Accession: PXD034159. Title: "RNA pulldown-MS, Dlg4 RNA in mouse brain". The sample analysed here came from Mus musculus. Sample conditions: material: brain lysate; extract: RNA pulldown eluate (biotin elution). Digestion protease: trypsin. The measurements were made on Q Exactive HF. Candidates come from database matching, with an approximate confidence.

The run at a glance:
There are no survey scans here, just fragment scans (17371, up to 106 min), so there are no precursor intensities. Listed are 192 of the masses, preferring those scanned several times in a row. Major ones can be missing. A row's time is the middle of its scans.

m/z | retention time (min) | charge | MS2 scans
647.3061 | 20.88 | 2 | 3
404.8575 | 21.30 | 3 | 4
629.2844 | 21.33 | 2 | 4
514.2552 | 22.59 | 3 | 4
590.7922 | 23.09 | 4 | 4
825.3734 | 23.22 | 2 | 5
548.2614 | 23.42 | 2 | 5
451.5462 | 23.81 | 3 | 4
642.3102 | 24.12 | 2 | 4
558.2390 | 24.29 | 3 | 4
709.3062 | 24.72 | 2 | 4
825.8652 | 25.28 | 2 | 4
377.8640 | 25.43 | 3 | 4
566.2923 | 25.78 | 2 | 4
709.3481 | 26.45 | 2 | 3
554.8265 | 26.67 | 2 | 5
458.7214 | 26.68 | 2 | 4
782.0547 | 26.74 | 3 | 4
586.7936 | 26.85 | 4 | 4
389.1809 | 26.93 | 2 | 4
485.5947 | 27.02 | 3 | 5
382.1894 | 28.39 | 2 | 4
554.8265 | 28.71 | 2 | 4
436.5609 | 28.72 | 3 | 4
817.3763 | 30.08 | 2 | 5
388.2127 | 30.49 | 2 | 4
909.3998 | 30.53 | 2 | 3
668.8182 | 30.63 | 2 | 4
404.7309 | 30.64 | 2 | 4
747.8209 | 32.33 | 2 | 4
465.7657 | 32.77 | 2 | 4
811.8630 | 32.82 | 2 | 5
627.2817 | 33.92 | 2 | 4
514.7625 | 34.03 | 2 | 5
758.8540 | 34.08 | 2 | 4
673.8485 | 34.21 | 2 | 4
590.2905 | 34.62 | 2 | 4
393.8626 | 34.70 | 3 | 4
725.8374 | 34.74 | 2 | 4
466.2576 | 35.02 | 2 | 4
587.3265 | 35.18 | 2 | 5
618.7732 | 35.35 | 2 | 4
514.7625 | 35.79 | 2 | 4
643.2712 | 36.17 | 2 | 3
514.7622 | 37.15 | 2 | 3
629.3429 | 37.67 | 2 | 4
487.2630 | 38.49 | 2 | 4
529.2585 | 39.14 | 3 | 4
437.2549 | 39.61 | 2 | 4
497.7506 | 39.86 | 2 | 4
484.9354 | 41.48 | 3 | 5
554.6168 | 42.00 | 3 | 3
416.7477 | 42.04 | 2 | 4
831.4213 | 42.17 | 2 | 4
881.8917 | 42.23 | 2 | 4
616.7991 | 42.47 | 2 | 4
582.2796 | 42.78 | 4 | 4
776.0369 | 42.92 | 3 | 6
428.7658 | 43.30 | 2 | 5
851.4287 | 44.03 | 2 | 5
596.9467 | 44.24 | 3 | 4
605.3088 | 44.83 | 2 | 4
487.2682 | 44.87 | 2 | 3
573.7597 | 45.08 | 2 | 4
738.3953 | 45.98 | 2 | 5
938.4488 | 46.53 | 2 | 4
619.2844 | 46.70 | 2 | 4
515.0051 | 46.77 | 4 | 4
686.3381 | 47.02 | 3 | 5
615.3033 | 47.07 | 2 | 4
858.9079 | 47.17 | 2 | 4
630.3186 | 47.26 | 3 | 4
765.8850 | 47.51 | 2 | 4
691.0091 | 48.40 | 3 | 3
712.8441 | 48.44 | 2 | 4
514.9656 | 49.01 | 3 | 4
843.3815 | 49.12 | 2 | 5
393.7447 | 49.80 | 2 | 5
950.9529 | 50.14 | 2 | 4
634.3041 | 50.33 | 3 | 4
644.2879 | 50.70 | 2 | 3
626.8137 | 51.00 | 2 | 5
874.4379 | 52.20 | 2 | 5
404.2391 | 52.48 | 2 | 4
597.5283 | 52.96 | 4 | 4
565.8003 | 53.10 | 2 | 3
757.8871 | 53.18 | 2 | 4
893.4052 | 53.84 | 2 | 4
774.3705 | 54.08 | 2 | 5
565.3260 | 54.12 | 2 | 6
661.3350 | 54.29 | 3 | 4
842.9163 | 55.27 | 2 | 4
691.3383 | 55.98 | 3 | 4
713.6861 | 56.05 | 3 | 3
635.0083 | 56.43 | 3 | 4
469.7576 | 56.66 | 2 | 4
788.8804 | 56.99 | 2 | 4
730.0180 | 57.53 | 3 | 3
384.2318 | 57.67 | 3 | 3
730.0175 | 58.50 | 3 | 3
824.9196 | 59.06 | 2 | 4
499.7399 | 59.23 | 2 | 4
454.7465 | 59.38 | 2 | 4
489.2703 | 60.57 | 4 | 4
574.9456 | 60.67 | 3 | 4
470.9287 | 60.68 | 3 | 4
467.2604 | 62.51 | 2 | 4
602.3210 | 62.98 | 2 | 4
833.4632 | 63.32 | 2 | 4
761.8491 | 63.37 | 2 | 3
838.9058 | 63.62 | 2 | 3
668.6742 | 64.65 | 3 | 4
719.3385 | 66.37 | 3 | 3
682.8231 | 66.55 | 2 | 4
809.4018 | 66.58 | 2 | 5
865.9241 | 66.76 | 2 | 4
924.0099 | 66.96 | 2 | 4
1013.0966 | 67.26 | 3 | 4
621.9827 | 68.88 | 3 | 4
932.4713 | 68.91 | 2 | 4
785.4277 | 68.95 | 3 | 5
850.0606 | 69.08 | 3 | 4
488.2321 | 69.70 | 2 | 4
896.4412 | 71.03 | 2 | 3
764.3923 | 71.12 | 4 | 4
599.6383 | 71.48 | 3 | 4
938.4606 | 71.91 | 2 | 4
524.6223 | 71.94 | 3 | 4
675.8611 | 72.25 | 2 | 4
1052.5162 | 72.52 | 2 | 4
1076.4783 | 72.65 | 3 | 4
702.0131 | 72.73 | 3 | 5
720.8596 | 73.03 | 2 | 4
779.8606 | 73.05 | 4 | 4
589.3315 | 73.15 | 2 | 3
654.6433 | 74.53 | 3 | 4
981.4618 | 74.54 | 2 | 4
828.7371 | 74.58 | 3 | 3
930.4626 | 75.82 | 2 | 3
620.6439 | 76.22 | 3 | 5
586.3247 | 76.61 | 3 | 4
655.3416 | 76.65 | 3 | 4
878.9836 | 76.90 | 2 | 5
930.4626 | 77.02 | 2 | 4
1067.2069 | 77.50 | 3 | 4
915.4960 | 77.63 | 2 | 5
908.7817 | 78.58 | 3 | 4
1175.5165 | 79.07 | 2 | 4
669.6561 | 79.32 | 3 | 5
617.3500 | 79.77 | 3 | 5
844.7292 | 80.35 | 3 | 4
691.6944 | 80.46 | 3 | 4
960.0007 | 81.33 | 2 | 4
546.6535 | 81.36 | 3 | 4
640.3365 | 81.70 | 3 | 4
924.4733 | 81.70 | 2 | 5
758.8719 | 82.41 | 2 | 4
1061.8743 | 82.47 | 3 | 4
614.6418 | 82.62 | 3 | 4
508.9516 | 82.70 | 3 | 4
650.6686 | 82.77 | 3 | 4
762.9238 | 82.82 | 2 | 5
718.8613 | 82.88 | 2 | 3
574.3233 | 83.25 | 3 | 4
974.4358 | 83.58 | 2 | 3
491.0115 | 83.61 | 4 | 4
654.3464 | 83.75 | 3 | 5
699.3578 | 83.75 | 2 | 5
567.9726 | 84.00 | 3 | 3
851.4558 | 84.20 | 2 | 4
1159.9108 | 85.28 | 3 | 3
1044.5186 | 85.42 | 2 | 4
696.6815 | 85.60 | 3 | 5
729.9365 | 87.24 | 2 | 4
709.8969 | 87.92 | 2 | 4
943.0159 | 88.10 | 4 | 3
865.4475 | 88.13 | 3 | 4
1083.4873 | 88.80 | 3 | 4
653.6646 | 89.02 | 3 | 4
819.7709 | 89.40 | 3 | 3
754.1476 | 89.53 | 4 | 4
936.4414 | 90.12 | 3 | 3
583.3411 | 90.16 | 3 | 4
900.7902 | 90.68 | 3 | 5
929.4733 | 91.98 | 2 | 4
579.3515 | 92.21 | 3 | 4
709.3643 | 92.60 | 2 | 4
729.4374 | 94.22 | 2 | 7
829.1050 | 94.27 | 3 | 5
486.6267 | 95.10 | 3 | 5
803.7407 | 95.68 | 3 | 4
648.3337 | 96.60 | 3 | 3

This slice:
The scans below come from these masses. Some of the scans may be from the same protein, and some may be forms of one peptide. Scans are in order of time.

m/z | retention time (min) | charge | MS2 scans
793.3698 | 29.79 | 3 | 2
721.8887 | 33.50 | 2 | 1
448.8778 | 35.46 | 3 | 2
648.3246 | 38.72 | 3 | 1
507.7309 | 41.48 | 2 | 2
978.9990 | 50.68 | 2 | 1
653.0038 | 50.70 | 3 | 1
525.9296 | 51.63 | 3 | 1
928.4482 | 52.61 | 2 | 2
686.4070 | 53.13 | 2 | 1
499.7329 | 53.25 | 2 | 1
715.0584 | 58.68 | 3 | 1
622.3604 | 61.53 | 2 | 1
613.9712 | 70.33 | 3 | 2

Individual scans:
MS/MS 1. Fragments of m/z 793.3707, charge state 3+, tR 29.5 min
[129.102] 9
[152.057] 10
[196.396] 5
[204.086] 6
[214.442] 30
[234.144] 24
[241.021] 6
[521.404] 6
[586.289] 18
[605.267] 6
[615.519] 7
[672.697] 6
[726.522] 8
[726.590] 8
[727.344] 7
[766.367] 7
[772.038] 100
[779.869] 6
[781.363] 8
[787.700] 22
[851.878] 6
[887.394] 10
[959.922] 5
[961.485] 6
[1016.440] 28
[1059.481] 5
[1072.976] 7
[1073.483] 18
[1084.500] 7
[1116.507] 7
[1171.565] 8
Peak annotations:
234.144	y2
727.344	b6
851.878	b14^2+
887.394	b15^2+
1016.440	b18^2+
1072.976	b19^2+
1116.507	b20^2+
129.102	y1-H2O
772.038	precursor-CH4SO^3+
787.700	precursor-NH3^3+
Match: RQAQQDRDEM(+15.99)AEEVASGNLSK, probability 0.90

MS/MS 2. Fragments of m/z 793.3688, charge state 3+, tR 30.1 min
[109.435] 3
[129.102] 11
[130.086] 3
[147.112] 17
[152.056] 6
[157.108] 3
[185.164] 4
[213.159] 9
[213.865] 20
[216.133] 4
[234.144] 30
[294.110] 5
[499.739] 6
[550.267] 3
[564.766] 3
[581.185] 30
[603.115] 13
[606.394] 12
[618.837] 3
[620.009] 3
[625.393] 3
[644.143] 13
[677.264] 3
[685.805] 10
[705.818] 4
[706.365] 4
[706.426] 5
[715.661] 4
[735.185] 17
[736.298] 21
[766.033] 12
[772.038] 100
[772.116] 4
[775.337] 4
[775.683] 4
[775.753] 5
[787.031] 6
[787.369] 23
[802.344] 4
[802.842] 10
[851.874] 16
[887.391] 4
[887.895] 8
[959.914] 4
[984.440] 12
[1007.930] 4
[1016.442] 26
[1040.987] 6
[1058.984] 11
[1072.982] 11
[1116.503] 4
Same precursor as scan 1. Recurring here: scan 1's b14^2+, b15^2+, b18^2+, b19^2+, b20^2+ and y2.
Peak annotations:
147.112	y1
234.144	y2
499.739	b8^2+
802.344	b13^2+
851.874	b14^2+
887.391	b15^2+
1016.442	b18^2+
1072.982	b19^2+
1116.503	b20^2+
129.102	y1-H2O
130.086	y1-NH3
216.133	y2-H2O
1007.930	b18-NH3^2+
772.038	precursor-CH4SO^3+
787.369	precursor-H2O^3+
887.895	b15^2+ iso1
Match: RQAQQDRDEM(+15.99)AEEVASGNLSK, probability 0.90

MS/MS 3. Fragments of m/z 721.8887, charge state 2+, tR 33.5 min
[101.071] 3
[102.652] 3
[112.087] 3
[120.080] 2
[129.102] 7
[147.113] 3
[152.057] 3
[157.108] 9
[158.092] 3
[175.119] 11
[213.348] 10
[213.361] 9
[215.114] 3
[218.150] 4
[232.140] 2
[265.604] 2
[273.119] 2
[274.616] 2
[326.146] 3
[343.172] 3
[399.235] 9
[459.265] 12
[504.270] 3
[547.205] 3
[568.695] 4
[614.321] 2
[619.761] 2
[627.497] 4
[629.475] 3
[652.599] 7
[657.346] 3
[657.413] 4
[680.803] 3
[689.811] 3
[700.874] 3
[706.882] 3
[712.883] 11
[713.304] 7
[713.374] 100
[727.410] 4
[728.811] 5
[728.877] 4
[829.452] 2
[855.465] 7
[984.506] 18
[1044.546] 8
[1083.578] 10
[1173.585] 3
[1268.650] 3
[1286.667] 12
Peak annotations:
175.119	y1
232.140	y2
459.265	y4
829.452	y7
1044.546	y9
1173.585	y10
1286.667	y11
399.235	b3
614.321	b5
727.410	b6
855.465	b7
984.506	b8
1083.578	b9
1268.650	b11
157.108	y1-H2O
158.092	y1-NH3
215.114	y2-NH3
343.172	y3-NH3
712.883	precursor-H2O^2+
713.374	precursor-NH3^2+
101.071	imm. Q
112.087	imm. R-NH3
Match: RLESQLQEVQGR, probability 0.99

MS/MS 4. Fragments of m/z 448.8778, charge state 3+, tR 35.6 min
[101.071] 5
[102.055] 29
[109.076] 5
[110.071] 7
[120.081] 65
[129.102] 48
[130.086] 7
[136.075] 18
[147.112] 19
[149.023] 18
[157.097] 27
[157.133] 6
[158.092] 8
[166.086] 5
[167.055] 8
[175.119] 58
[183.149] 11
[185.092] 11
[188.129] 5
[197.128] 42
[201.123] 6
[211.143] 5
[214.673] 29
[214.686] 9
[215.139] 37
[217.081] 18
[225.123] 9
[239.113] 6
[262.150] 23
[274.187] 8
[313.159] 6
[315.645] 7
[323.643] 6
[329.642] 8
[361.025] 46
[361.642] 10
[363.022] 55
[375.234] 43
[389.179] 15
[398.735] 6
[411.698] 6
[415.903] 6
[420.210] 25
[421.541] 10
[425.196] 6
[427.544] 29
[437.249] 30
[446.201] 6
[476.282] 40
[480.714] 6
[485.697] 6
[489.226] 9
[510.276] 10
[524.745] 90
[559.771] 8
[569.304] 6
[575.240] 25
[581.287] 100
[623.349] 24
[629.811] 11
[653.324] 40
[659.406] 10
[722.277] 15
Peak annotations:
175.119	y1
262.150	y2
375.234	y3
476.282	y4
623.349	y5
446.201	b4
575.240	b5
722.277	b6
361.642	b6^2+
485.697	b8^2+
158.092	y1-NH3
313.159	b3-H2O
427.544	precursor-CH4SO^3+
102.055	imm. E
120.081	imm. F
Match: SSRDEM(+15.99)FTLSR, probability 0.99

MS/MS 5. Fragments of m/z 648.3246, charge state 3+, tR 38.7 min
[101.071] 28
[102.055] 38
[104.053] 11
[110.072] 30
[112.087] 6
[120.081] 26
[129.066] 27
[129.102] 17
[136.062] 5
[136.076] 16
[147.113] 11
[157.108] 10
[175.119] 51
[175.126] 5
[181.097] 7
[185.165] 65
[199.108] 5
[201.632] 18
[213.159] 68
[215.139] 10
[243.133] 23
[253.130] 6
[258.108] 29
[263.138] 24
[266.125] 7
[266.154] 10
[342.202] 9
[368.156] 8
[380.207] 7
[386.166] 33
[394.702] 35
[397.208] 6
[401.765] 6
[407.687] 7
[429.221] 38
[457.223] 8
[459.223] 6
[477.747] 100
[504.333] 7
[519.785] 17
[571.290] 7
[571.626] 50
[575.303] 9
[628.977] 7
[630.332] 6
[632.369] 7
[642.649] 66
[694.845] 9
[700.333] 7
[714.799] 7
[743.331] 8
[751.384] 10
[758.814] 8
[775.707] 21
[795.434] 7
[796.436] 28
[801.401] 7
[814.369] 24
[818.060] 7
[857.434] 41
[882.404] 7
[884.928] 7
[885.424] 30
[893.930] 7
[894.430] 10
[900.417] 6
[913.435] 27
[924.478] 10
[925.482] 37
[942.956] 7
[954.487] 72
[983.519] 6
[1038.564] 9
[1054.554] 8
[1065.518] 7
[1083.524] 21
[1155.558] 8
Peak annotations:
175.119	y1
201.632	y3^2+
266.154	y4^2+
394.702	y7^2+
459.223	y8^2+
893.930	y16^2+
743.331	b6
814.369	b7
407.687	b7^2+
913.435	b8
457.223	b8^2+
1155.558	b10
884.928	b16^2+
157.108	y1-H2O
700.333	y6-NH3
900.417	y8-NH3
885.424	y16-NH3^2+
642.649	precursor-NH3^3+
342.202	internal-VLE
101.071	imm. Q
102.055	imm. E
112.087	imm. R-NH3
894.430	y16^2+ iso1
Match: RQEEEAAVLEAGEEARR, probability 0.99
Likely also present: GAELEYESLKR [z=2] - b2 129.066, b3 258.108, y5 632.369, y6 795.434, y7 924.478

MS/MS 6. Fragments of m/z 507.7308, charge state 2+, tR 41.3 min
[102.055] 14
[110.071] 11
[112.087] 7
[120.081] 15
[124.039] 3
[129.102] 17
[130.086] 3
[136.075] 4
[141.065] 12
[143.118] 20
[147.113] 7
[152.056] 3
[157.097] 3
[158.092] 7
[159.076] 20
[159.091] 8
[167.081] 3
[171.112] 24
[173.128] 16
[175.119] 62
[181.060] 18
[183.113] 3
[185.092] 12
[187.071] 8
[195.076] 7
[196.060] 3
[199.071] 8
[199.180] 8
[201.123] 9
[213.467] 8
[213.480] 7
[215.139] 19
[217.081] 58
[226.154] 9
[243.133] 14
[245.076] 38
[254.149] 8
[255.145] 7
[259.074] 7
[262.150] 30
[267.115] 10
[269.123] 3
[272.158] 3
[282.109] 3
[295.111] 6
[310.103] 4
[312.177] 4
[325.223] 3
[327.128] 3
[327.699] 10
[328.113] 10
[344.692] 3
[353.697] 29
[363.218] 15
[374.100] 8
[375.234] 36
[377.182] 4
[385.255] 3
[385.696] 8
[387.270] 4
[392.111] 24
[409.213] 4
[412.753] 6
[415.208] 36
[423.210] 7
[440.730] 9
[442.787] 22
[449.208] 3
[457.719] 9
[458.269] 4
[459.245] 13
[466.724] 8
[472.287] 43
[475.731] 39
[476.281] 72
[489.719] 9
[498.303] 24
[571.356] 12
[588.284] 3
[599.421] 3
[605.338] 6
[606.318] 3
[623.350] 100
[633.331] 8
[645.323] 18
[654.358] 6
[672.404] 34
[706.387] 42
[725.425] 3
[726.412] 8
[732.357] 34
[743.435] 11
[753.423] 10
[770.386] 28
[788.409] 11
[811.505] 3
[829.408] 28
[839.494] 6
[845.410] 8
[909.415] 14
Relative to scan 4, the neutral mass is about 330.16 Da lighter. The peaks in common include scan 4's y1, y2, y3, y4 and y5. Shifted by that mass: scan 4's b5 to 245.076 (b2 here), b6 to 392.111 (b3 here).
Peak annotations:
175.119	y1
262.150	y2
375.234	y3
476.281	y4
623.350	y5
312.177	y5^2+
770.386	y6
385.696	y6^2+
245.076	b2
392.111	b3
158.092	y1-NH3
458.269	y4-H2O
605.338	y5-H2O
606.318	y5-NH3
706.387	y6-CH4SO
353.697	y6-CH4SO^2+
377.182	y6-NH3^2+
328.113	b3-CH4SO
374.100	b3-H2O
217.081	a2
475.731	precursor-CH4SO^2+
102.055	imm. E
112.087	imm. R-NH3
120.081	imm. F
Match: DEM(+15.99)FTLSR, probability 0.99
Likely also present: GEPSWFHR [z=2] - b2 187.071, y3 459.245, y4 645.323, y5 732.357, y6 829.408

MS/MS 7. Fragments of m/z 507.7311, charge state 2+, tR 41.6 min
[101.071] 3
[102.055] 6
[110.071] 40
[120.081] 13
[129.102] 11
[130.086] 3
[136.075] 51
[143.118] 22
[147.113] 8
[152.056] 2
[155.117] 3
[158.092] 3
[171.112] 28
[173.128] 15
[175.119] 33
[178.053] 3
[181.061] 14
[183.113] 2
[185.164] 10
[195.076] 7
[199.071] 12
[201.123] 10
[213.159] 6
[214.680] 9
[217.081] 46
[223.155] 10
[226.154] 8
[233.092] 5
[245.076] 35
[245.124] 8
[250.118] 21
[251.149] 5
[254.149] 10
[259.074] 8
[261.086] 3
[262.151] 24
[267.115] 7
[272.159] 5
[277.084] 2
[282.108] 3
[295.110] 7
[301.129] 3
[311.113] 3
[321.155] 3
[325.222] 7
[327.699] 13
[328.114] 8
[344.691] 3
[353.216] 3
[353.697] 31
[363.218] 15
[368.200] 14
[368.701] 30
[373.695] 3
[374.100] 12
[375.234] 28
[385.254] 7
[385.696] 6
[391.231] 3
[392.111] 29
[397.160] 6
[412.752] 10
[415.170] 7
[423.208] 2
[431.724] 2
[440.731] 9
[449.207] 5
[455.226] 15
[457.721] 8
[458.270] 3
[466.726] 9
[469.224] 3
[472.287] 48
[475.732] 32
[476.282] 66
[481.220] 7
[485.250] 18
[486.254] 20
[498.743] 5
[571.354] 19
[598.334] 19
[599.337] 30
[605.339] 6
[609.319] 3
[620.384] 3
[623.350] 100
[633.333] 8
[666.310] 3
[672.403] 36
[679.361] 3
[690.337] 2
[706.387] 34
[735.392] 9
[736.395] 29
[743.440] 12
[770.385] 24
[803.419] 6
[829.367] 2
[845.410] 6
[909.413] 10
The same precursor as scan 6 and at about the same time. Recurring here: scan 6's b3, y1, y2, y3, y4, y5, y6 and y6^2+.
Peak annotations:
175.119	y1
262.151	y2
375.234	y3
476.282	y4
623.350	y5
770.385	y6
385.696	y6^2+
245.076	b2
392.111	b3
158.092	y1-NH3
245.124	y2-NH3
458.270	y4-H2O
605.339	y5-H2O
706.387	y6-CH4SO
353.697	y6-CH4SO^2+
328.114	b3-CH4SO
374.100	b3-H2O
217.081	a2
475.732	precursor-CH4SO^2+
102.055	imm. E
120.081	imm. F
Match: DEM(+15.99)FTLSR, probability 0.99

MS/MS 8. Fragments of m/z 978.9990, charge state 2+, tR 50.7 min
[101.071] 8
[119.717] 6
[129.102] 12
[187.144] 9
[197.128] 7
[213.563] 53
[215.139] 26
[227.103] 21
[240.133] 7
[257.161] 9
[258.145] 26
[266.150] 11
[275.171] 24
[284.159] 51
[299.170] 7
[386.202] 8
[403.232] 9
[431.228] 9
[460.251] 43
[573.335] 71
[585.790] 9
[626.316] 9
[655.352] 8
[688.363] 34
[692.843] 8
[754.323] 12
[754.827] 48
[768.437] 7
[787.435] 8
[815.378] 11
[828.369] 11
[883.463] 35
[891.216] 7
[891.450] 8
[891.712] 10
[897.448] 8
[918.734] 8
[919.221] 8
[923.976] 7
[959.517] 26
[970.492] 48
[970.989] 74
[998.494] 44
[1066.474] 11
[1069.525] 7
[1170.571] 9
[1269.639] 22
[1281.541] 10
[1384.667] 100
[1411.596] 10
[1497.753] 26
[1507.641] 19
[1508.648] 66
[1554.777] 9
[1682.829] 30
Peak annotations:
275.171	y2
403.232	y3
460.251	y4
573.335	y5
688.363	y6
787.435	y7
959.517	y9
655.352	b5
768.437	b6
883.463	b7
998.494	b8
1069.525	b9
1170.571	b10
585.790	b10^2+
1269.639	b11
1384.667	b12
692.843	b12^2+
1497.753	b13
1554.777	b14
1682.829	b15
129.102	y1-H2O
257.161	y2-H2O
258.145	y2-NH3
386.202	y3-NH3
626.316	b11-H2O^2+
897.448	b16-NH3^2+
970.492	precursor-NH3^2+
299.170	internal-LGQ
101.071	imm. Q
970.989	precursor-NH3^2+ iso1
Match: RLQQELDDATVDLGQQK, probability 0.99

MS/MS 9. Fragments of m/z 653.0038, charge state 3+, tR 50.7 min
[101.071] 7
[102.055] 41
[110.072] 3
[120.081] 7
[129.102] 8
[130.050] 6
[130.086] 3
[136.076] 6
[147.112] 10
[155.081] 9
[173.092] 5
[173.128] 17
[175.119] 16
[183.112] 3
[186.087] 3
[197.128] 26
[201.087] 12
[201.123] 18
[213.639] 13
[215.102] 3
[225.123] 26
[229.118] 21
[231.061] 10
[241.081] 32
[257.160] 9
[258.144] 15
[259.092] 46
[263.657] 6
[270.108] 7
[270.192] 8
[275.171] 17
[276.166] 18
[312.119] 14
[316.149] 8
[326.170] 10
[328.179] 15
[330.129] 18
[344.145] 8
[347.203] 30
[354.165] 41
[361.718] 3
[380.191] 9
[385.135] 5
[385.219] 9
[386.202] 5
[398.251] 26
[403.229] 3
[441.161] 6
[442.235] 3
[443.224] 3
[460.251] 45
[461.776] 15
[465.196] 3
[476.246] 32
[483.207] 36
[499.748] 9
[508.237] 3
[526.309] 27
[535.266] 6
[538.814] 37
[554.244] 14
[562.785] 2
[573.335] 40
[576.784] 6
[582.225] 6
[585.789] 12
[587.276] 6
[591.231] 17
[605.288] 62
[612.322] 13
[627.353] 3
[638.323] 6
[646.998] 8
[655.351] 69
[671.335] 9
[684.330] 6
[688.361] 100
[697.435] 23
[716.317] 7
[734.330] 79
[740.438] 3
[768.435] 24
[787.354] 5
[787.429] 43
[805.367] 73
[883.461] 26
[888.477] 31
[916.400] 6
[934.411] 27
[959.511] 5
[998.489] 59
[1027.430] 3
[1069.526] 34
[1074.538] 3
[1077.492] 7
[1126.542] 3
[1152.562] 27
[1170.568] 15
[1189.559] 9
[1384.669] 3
Same neutral mass as scan 8, in a different charge state and at about the same time. Shared peaks include scan 8's b12, y2, y3, y4, y5, y6, y7 and y9.
Peak annotations:
147.112	y1
275.171	y2
403.229	y3
460.251	y4
573.335	y5
688.361	y6
787.429	y7
888.477	y8
959.511	y9
1074.538	y10
1189.559	y11
270.192	b2
398.251	b3
526.309	b4
263.657	b4^2+
655.351	b5
328.179	b5^2+
768.435	b6
883.461	b7
442.235	b7^2+
998.489	b8
499.748	b8^2+
1069.526	b9
535.266	b9^2+
1170.568	b10
585.789	b10^2+
1384.669	b12
129.102	y1-H2O
130.086	y1-NH3
257.160	y2-H2O
258.144	y2-NH3
385.219	y3-H2O
386.202	y3-NH3
443.224	y4-NH3
671.335	y6-NH3
638.323	b5-NH3
1152.562	b10-H2O
576.784	b10-H2O^2+
684.330	b12-NH3^2+
627.353	a5
740.438	a6
646.998	precursor-H2O^3+
155.081	internal-AT-H2O
173.092	internal-AT
173.128	internal-TV-CO
183.112	internal-TV-H2O
186.087	internal-GQ
201.123	internal-TV
215.102	internal-VD
229.118	internal-LD
231.061	internal-DD
316.149	internal-TVD
344.145	internal-LDD
101.071	imm. Q
102.055	imm. E
Match: RLQQELDDATVDLGQQK, probability 0.99
Likely also present: QLEEAEEEATR [z=2] - y1 175.119, y2 276.166, y3 347.203, y4 476.246, y5 605.288, y6 734.330, y7 805.367, y8 934.411

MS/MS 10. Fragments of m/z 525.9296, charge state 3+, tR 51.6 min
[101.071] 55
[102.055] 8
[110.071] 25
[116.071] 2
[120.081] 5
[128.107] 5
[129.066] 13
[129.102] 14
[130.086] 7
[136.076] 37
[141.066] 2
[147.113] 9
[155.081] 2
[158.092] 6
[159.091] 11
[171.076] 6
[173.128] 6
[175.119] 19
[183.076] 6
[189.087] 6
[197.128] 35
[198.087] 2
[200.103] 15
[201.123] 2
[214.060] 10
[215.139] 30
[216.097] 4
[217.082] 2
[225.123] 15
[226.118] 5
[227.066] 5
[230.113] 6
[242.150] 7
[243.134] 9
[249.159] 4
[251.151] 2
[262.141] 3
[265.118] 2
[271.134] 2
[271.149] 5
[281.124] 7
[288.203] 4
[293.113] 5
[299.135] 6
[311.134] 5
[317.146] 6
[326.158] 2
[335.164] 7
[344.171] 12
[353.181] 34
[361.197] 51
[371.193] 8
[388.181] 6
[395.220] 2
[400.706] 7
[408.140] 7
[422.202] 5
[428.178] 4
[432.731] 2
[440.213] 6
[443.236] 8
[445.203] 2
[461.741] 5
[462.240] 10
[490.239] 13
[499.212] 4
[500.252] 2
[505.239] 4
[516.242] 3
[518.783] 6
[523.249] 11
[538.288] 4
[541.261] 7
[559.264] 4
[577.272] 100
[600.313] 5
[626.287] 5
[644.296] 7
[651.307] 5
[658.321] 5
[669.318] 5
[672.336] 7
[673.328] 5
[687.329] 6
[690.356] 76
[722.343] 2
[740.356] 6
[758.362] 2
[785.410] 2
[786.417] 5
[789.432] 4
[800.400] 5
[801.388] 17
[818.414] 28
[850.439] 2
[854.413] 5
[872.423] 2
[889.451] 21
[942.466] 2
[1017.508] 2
Peak annotations:
175.119	y1
361.197	y2
490.239	y3
577.272	y4
690.356	y5
818.414	y6
889.451	y7
1017.508	y8
243.134	b2
371.193	b3
687.329	b6
758.362	b7
158.092	y1-NH3
344.171	y2-NH3
559.264	y4-H2O
673.328	y5-NH3
800.400	y6-H2O
801.388	y6-NH3
400.706	y6-H2O^2+
872.423	y7-NH3
500.252	y8-H2O^2+
658.321	y11-H2O^2+
225.123	b2-H2O
353.181	b3-H2O
440.213	b4-H2O
541.261	b5-H2O
669.318	b6-H2O
740.356	b7-H2O
102.055	a1
215.139	a2
171.076	internal-ST-H2O
173.128	internal-LS-CO
189.087	internal-ST
198.087	internal-QS-H2O
200.103	internal-QA
201.123	internal-LS
216.097	internal-QS
217.082	internal-SE
230.113	internal-TQ
242.150	internal-LQ
299.135	internal-QST-H2O
317.146	internal-QST
388.181	internal-STQA
445.203	internal-QSTQ
516.242	internal-LSEW
101.071	imm. Q
159.091	imm. W
Match: ELQSTQAQLSEWR, probability 0.99

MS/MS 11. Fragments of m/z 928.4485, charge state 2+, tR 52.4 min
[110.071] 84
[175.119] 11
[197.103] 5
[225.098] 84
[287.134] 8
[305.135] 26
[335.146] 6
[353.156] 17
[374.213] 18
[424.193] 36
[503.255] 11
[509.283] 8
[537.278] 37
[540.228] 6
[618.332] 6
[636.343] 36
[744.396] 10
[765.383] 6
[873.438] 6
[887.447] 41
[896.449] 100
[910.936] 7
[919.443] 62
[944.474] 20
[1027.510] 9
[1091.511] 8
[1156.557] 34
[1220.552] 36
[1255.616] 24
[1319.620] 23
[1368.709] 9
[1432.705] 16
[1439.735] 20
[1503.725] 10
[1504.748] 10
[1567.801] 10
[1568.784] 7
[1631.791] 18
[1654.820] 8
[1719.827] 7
Peak annotations:
175.119	y1
374.213	y3
503.255	y4
744.396	y6
873.438	y7
944.474	y8
1091.511	y9
1220.552	y10
1319.620	y11
1432.705	y12
1631.791	y14
225.098	b2
353.156	b3
424.193	b4
537.278	b5
636.343	b6
765.383	b7
1027.510	y9-CH4SO
1156.557	y10-CH4SO
1255.616	y11-CH4SO
1368.709	y12-CH4SO
1439.735	y13-CH4SO
1567.801	y14-CH4SO
335.146	b3-H2O
618.332	b6-H2O
197.103	a2
509.283	a5
896.449	precursor-CH4SO^2+
919.443	precursor-H2O^2+
287.134	internal-SQA
110.071	imm. H
Match: HSQALVEM(+15.99)AEQLEQAR, probability 0.99

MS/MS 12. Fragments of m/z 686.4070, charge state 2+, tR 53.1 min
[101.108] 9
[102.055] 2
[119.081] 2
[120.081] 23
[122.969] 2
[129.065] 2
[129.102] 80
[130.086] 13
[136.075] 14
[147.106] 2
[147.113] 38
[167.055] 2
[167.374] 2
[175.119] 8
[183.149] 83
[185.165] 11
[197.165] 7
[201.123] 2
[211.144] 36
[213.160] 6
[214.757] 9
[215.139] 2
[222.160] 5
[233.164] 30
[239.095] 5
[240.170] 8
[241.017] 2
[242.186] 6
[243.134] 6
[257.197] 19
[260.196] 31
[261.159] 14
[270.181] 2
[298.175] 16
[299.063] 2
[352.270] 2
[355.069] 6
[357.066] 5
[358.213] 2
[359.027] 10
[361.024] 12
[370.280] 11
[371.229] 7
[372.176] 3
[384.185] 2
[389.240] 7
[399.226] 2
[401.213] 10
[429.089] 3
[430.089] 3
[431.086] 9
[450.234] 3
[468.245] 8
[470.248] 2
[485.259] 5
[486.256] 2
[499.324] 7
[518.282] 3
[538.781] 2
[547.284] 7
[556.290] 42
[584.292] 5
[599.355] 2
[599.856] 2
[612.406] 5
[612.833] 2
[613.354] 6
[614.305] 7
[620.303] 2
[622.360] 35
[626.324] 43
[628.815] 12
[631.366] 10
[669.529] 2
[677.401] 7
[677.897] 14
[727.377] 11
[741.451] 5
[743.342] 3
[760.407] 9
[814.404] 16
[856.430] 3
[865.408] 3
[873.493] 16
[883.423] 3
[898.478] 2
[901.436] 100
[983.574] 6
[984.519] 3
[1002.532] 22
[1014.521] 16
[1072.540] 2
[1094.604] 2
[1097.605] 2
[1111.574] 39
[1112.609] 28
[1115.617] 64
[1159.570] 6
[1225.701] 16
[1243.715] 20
Peak annotations:
147.113	y1
260.196	y2
389.240	y3
518.282	y4
631.366	y5
760.407	y6
873.493	y7
1002.532	y8
1115.617	y9
1243.715	y10
622.360	y10^2+
257.197	b2
370.280	b3
499.324	b4
612.406	b5
741.451	b6
371.229	b6^2+
983.574	b8
1112.609	b9
1225.701	b10
613.354	b10^2+
129.102	y1-H2O
130.086	y1-NH3
242.186	y2-H2O
984.519	y8-H2O
1097.605	y9-H2O
240.170	b2-NH3
352.270	b3-H2O
1094.604	b9-H2O
101.108	a1
677.401	precursor-H2O^2+
677.897	precursor-NH3^2+
372.176	internal-ELE
485.259	internal-LELE
102.055	imm. E
Match: KKLELELEELK, probability 0.99
Likely also present: FLPISSTPQPER [z=2] - y1 175.119, b2 261.159, b3 358.213, y3 401.213, y5 626.324, y6 727.377, y7 814.404, y8 901.436, y9 1014.521, y10 1111.574

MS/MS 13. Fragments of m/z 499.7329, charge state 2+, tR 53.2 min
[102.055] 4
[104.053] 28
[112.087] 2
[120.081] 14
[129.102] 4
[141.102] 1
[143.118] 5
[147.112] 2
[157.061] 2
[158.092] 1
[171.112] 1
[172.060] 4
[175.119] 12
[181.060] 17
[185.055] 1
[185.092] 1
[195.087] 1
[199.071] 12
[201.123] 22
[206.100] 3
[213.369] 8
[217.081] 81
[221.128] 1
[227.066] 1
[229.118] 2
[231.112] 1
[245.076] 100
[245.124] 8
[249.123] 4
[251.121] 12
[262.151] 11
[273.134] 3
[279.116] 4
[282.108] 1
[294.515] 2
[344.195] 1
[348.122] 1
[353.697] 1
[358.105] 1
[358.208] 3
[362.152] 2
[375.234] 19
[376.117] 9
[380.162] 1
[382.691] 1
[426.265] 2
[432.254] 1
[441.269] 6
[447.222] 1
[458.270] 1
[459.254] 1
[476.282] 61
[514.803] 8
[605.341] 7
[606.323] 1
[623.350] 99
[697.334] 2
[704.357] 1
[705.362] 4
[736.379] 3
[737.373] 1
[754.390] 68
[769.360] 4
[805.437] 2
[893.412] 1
Compared with scan 6, the neutral mass is about 16.00 Da lighter. Shared peaks include scan 6's b2, y1, y2, y3, y4 and y5. Moved by the same mass: that scan's b3 to 376.117, y6 to 754.390.
Peak annotations:
175.119	y1
262.151	y2
375.234	y3
476.282	y4
623.350	y5
754.390	y6
245.076	b2
376.117	b3
158.092	y1-NH3
245.124	y2-NH3
358.208	y3-NH3
458.270	y4-H2O
459.254	y4-NH3
605.341	y5-H2O
606.323	y5-NH3
736.379	y6-H2O
227.066	b2-H2O
358.105	b3-H2O
217.081	a2
348.122	a3
201.123	internal-LS
221.128	internal-FT-CO
231.112	internal-FT-H2O
249.123	internal-FT
251.121	internal-MF-CO
279.116	internal-MF
362.152	internal-MFT-H2O
380.162	internal-MFT
102.055	imm. E
104.053	imm. M
112.087	imm. R-NH3
120.081	imm. F
Match: DEMFTLSR, probability 0.99

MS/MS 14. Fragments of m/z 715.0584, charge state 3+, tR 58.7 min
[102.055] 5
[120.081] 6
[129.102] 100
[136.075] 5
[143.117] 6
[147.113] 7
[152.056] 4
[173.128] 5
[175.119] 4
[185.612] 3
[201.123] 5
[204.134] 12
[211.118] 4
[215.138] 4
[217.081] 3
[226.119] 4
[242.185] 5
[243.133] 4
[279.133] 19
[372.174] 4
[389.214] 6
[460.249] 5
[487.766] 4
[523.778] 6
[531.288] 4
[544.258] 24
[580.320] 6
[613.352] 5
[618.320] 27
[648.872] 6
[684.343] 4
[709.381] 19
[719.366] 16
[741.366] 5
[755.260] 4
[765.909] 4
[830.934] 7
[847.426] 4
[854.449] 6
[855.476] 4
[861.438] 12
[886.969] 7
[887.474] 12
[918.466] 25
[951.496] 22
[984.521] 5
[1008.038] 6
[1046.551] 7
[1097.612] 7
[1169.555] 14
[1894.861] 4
Peak annotations:
147.113	y1
204.134	y2
389.214	y4
460.249	y5
531.288	y6
618.320	y7
719.366	y8
847.426	y9
918.466	y10
1046.551	y11
523.778	y11^2+
580.320	y12^2+
765.909	y15^2+
886.969	y17^2+
951.496	y18^2+
1008.038	y19^2+
242.185	b2
613.352	b5
855.476	b7
984.521	b8
1097.612	b9
648.872	b11^2+
129.102	y1-H2O
215.138	internal-LE-CO
243.133	internal-LE
372.174	internal-ELE
102.055	imm. E
887.474	y17^2+ iso1
Match: KLELELEELKAQTSAAGQGK, probability 0.99

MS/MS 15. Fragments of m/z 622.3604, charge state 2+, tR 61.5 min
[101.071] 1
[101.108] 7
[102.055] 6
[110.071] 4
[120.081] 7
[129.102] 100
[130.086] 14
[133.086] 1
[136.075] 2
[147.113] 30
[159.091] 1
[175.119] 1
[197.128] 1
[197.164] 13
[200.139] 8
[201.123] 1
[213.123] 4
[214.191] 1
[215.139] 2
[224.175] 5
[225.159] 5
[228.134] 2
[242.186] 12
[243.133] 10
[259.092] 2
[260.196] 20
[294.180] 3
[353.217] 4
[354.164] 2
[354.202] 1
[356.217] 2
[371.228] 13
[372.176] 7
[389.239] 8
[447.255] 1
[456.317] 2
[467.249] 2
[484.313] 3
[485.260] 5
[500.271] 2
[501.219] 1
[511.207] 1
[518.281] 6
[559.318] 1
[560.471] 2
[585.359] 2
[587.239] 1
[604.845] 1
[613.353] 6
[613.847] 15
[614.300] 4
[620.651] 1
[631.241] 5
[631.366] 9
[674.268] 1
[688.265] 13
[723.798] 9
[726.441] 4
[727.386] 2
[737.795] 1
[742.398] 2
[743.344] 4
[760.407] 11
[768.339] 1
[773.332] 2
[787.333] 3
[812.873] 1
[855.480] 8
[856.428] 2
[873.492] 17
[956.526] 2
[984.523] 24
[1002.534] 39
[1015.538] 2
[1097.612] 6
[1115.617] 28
Against scan 12, the neutral mass is about 128.09 Da lighter. Recurring here: that scan's y2, y3, y4, y5, y6, y7, y8 and y9. Shifted by that mass: that scan's b3 to 242.186 (b2 here), b4 to 371.228 (b3 here), b5 to 484.313 (b4 here), b6 to 613.353 (b5 here), b8 to 855.480 (b7 here).
Peak annotations:
147.113	y1
260.196	y2
389.239	y3
518.281	y4
631.366	y5
760.407	y6
873.492	y7
1002.534	y8
1115.617	y9
242.186	b2
371.228	b3
484.313	b4
613.353	b5
726.441	b6
855.480	b7
984.523	b8
1097.612	b9
129.102	y1-H2O
130.086	y1-NH3
500.271	y4-H2O
742.398	y6-H2O
224.175	b2-H2O
225.159	b2-NH3
353.217	b3-H2O
354.202	b3-NH3
101.108	a1
214.191	a2
456.317	a4
585.359	a5
956.526	a8
613.847	precursor-NH3^2+
215.139	internal-LE-CO
243.133	internal-LE
259.092	internal-EE
354.164	internal-ELE-H2O
356.217	internal-LEL
372.176	internal-ELE
485.260	internal-LELE
501.219	internal-ELEE
102.055	imm. E
Match: KLELELEELK, probability 0.99

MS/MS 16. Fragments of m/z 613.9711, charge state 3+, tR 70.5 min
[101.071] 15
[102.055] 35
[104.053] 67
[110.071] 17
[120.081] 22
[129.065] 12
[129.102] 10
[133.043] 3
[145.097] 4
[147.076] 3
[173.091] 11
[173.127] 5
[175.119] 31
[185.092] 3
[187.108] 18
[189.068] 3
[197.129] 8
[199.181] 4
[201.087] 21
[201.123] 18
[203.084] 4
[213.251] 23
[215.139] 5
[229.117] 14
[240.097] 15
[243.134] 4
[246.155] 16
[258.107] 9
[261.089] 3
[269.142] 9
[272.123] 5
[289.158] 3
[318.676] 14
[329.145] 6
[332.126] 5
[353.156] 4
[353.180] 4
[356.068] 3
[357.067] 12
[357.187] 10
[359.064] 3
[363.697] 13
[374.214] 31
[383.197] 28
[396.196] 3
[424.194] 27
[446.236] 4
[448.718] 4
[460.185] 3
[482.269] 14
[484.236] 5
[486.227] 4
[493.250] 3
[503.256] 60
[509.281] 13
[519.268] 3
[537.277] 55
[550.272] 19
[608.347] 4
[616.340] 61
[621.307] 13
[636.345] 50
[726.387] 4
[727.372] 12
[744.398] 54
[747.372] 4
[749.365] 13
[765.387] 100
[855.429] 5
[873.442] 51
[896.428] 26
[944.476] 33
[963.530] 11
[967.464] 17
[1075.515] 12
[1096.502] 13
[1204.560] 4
Compared with scan 11, the neutral mass is about 15.99 Da lighter. Shared peaks include that scan's b6, b7, y1, y3, y4, y6, y7 and y8. Shifted by that mass: scan 11's y9 to 1075.515, y10 to 1204.560.
Peak annotations:
175.119	y1
246.155	y2
374.214	y3
503.256	y4
616.340	y5
744.398	y6
873.442	y7
944.476	y8
1075.515	y9
1204.560	y10
353.156	b3
424.194	b4
537.277	b5
269.142	b5^2+
636.345	b6
318.676	b6^2+
765.387	b7
383.197	b7^2+
896.428	b8
448.718	b8^2+
967.464	b9
484.236	b9^2+
1096.502	b10
357.187	y3-NH3
486.227	y4-NH3
726.387	y6-H2O
727.372	y6-NH3
363.697	y6-H2O^2+
855.429	y7-H2O
519.268	b5-H2O
747.372	b7-H2O
396.196	a4
509.281	a5
608.347	a6
173.091	internal-AE-CO
201.087	internal-AE
201.123	internal-VE-CO
203.084	internal-MA
215.139	internal-LE-CO
229.117	internal-VE
240.097	internal-EQ-H2O
243.134	internal-LE
258.107	internal-EQ
261.089	internal-EM
329.145	internal-AEQ
332.126	internal-EMA
460.185	internal-MAEQ
101.071	imm. Q
102.055	imm. E
104.053	imm. M
110.071	imm. H
Match: HSQALVEMAEQLEQAR, probability 0.99

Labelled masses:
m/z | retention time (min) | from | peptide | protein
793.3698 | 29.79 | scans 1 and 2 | RQAQQDRDEM(+15.99)AEEVASGNLSK | Myh14
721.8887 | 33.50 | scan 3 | RLESQLQEVQGR | Myh14
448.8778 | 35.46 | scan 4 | SSRDEM(+15.99)FTLSR | Myh14
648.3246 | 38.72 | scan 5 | RQEEEAAVLEAGEEARR | Myh14
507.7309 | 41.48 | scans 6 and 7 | DEM(+15.99)FTLSR | Myh14
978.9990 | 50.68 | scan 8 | RLQQELDDATVDLGQQK | Myh14
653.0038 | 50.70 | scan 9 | RLQQELDDATVDLGQQK | Myh14
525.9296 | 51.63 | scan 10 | ELQSTQAQLSEWR | Myh14
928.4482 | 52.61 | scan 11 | HSQALVEM(+15.99)AEQLEQAR | Myh14
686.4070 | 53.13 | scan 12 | KKLELELEELK | Myh14
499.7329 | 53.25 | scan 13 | DEMFTLSR | Myh14
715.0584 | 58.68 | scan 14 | KLELELEELKAQTSAAGQGK | Myh14
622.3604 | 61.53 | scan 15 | KLELELEELK | Myh14
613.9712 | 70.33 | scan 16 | HSQALVEMAEQLEQAR | Myh14

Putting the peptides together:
- Scans 1, 2, 3, 4, 5, 6, 7, 8, 9, 10, 11, 12, 13, 14, 15 and 16: 11 peptides of Myosin-14 (Myh14, Q6URW6). These scans cover residues 1222-1237, 1277-1288, 1386-1398, 1400-1416, 1445-1461, 1641-1661, 1687-1697 and 1725-1745 of its 2000 residues.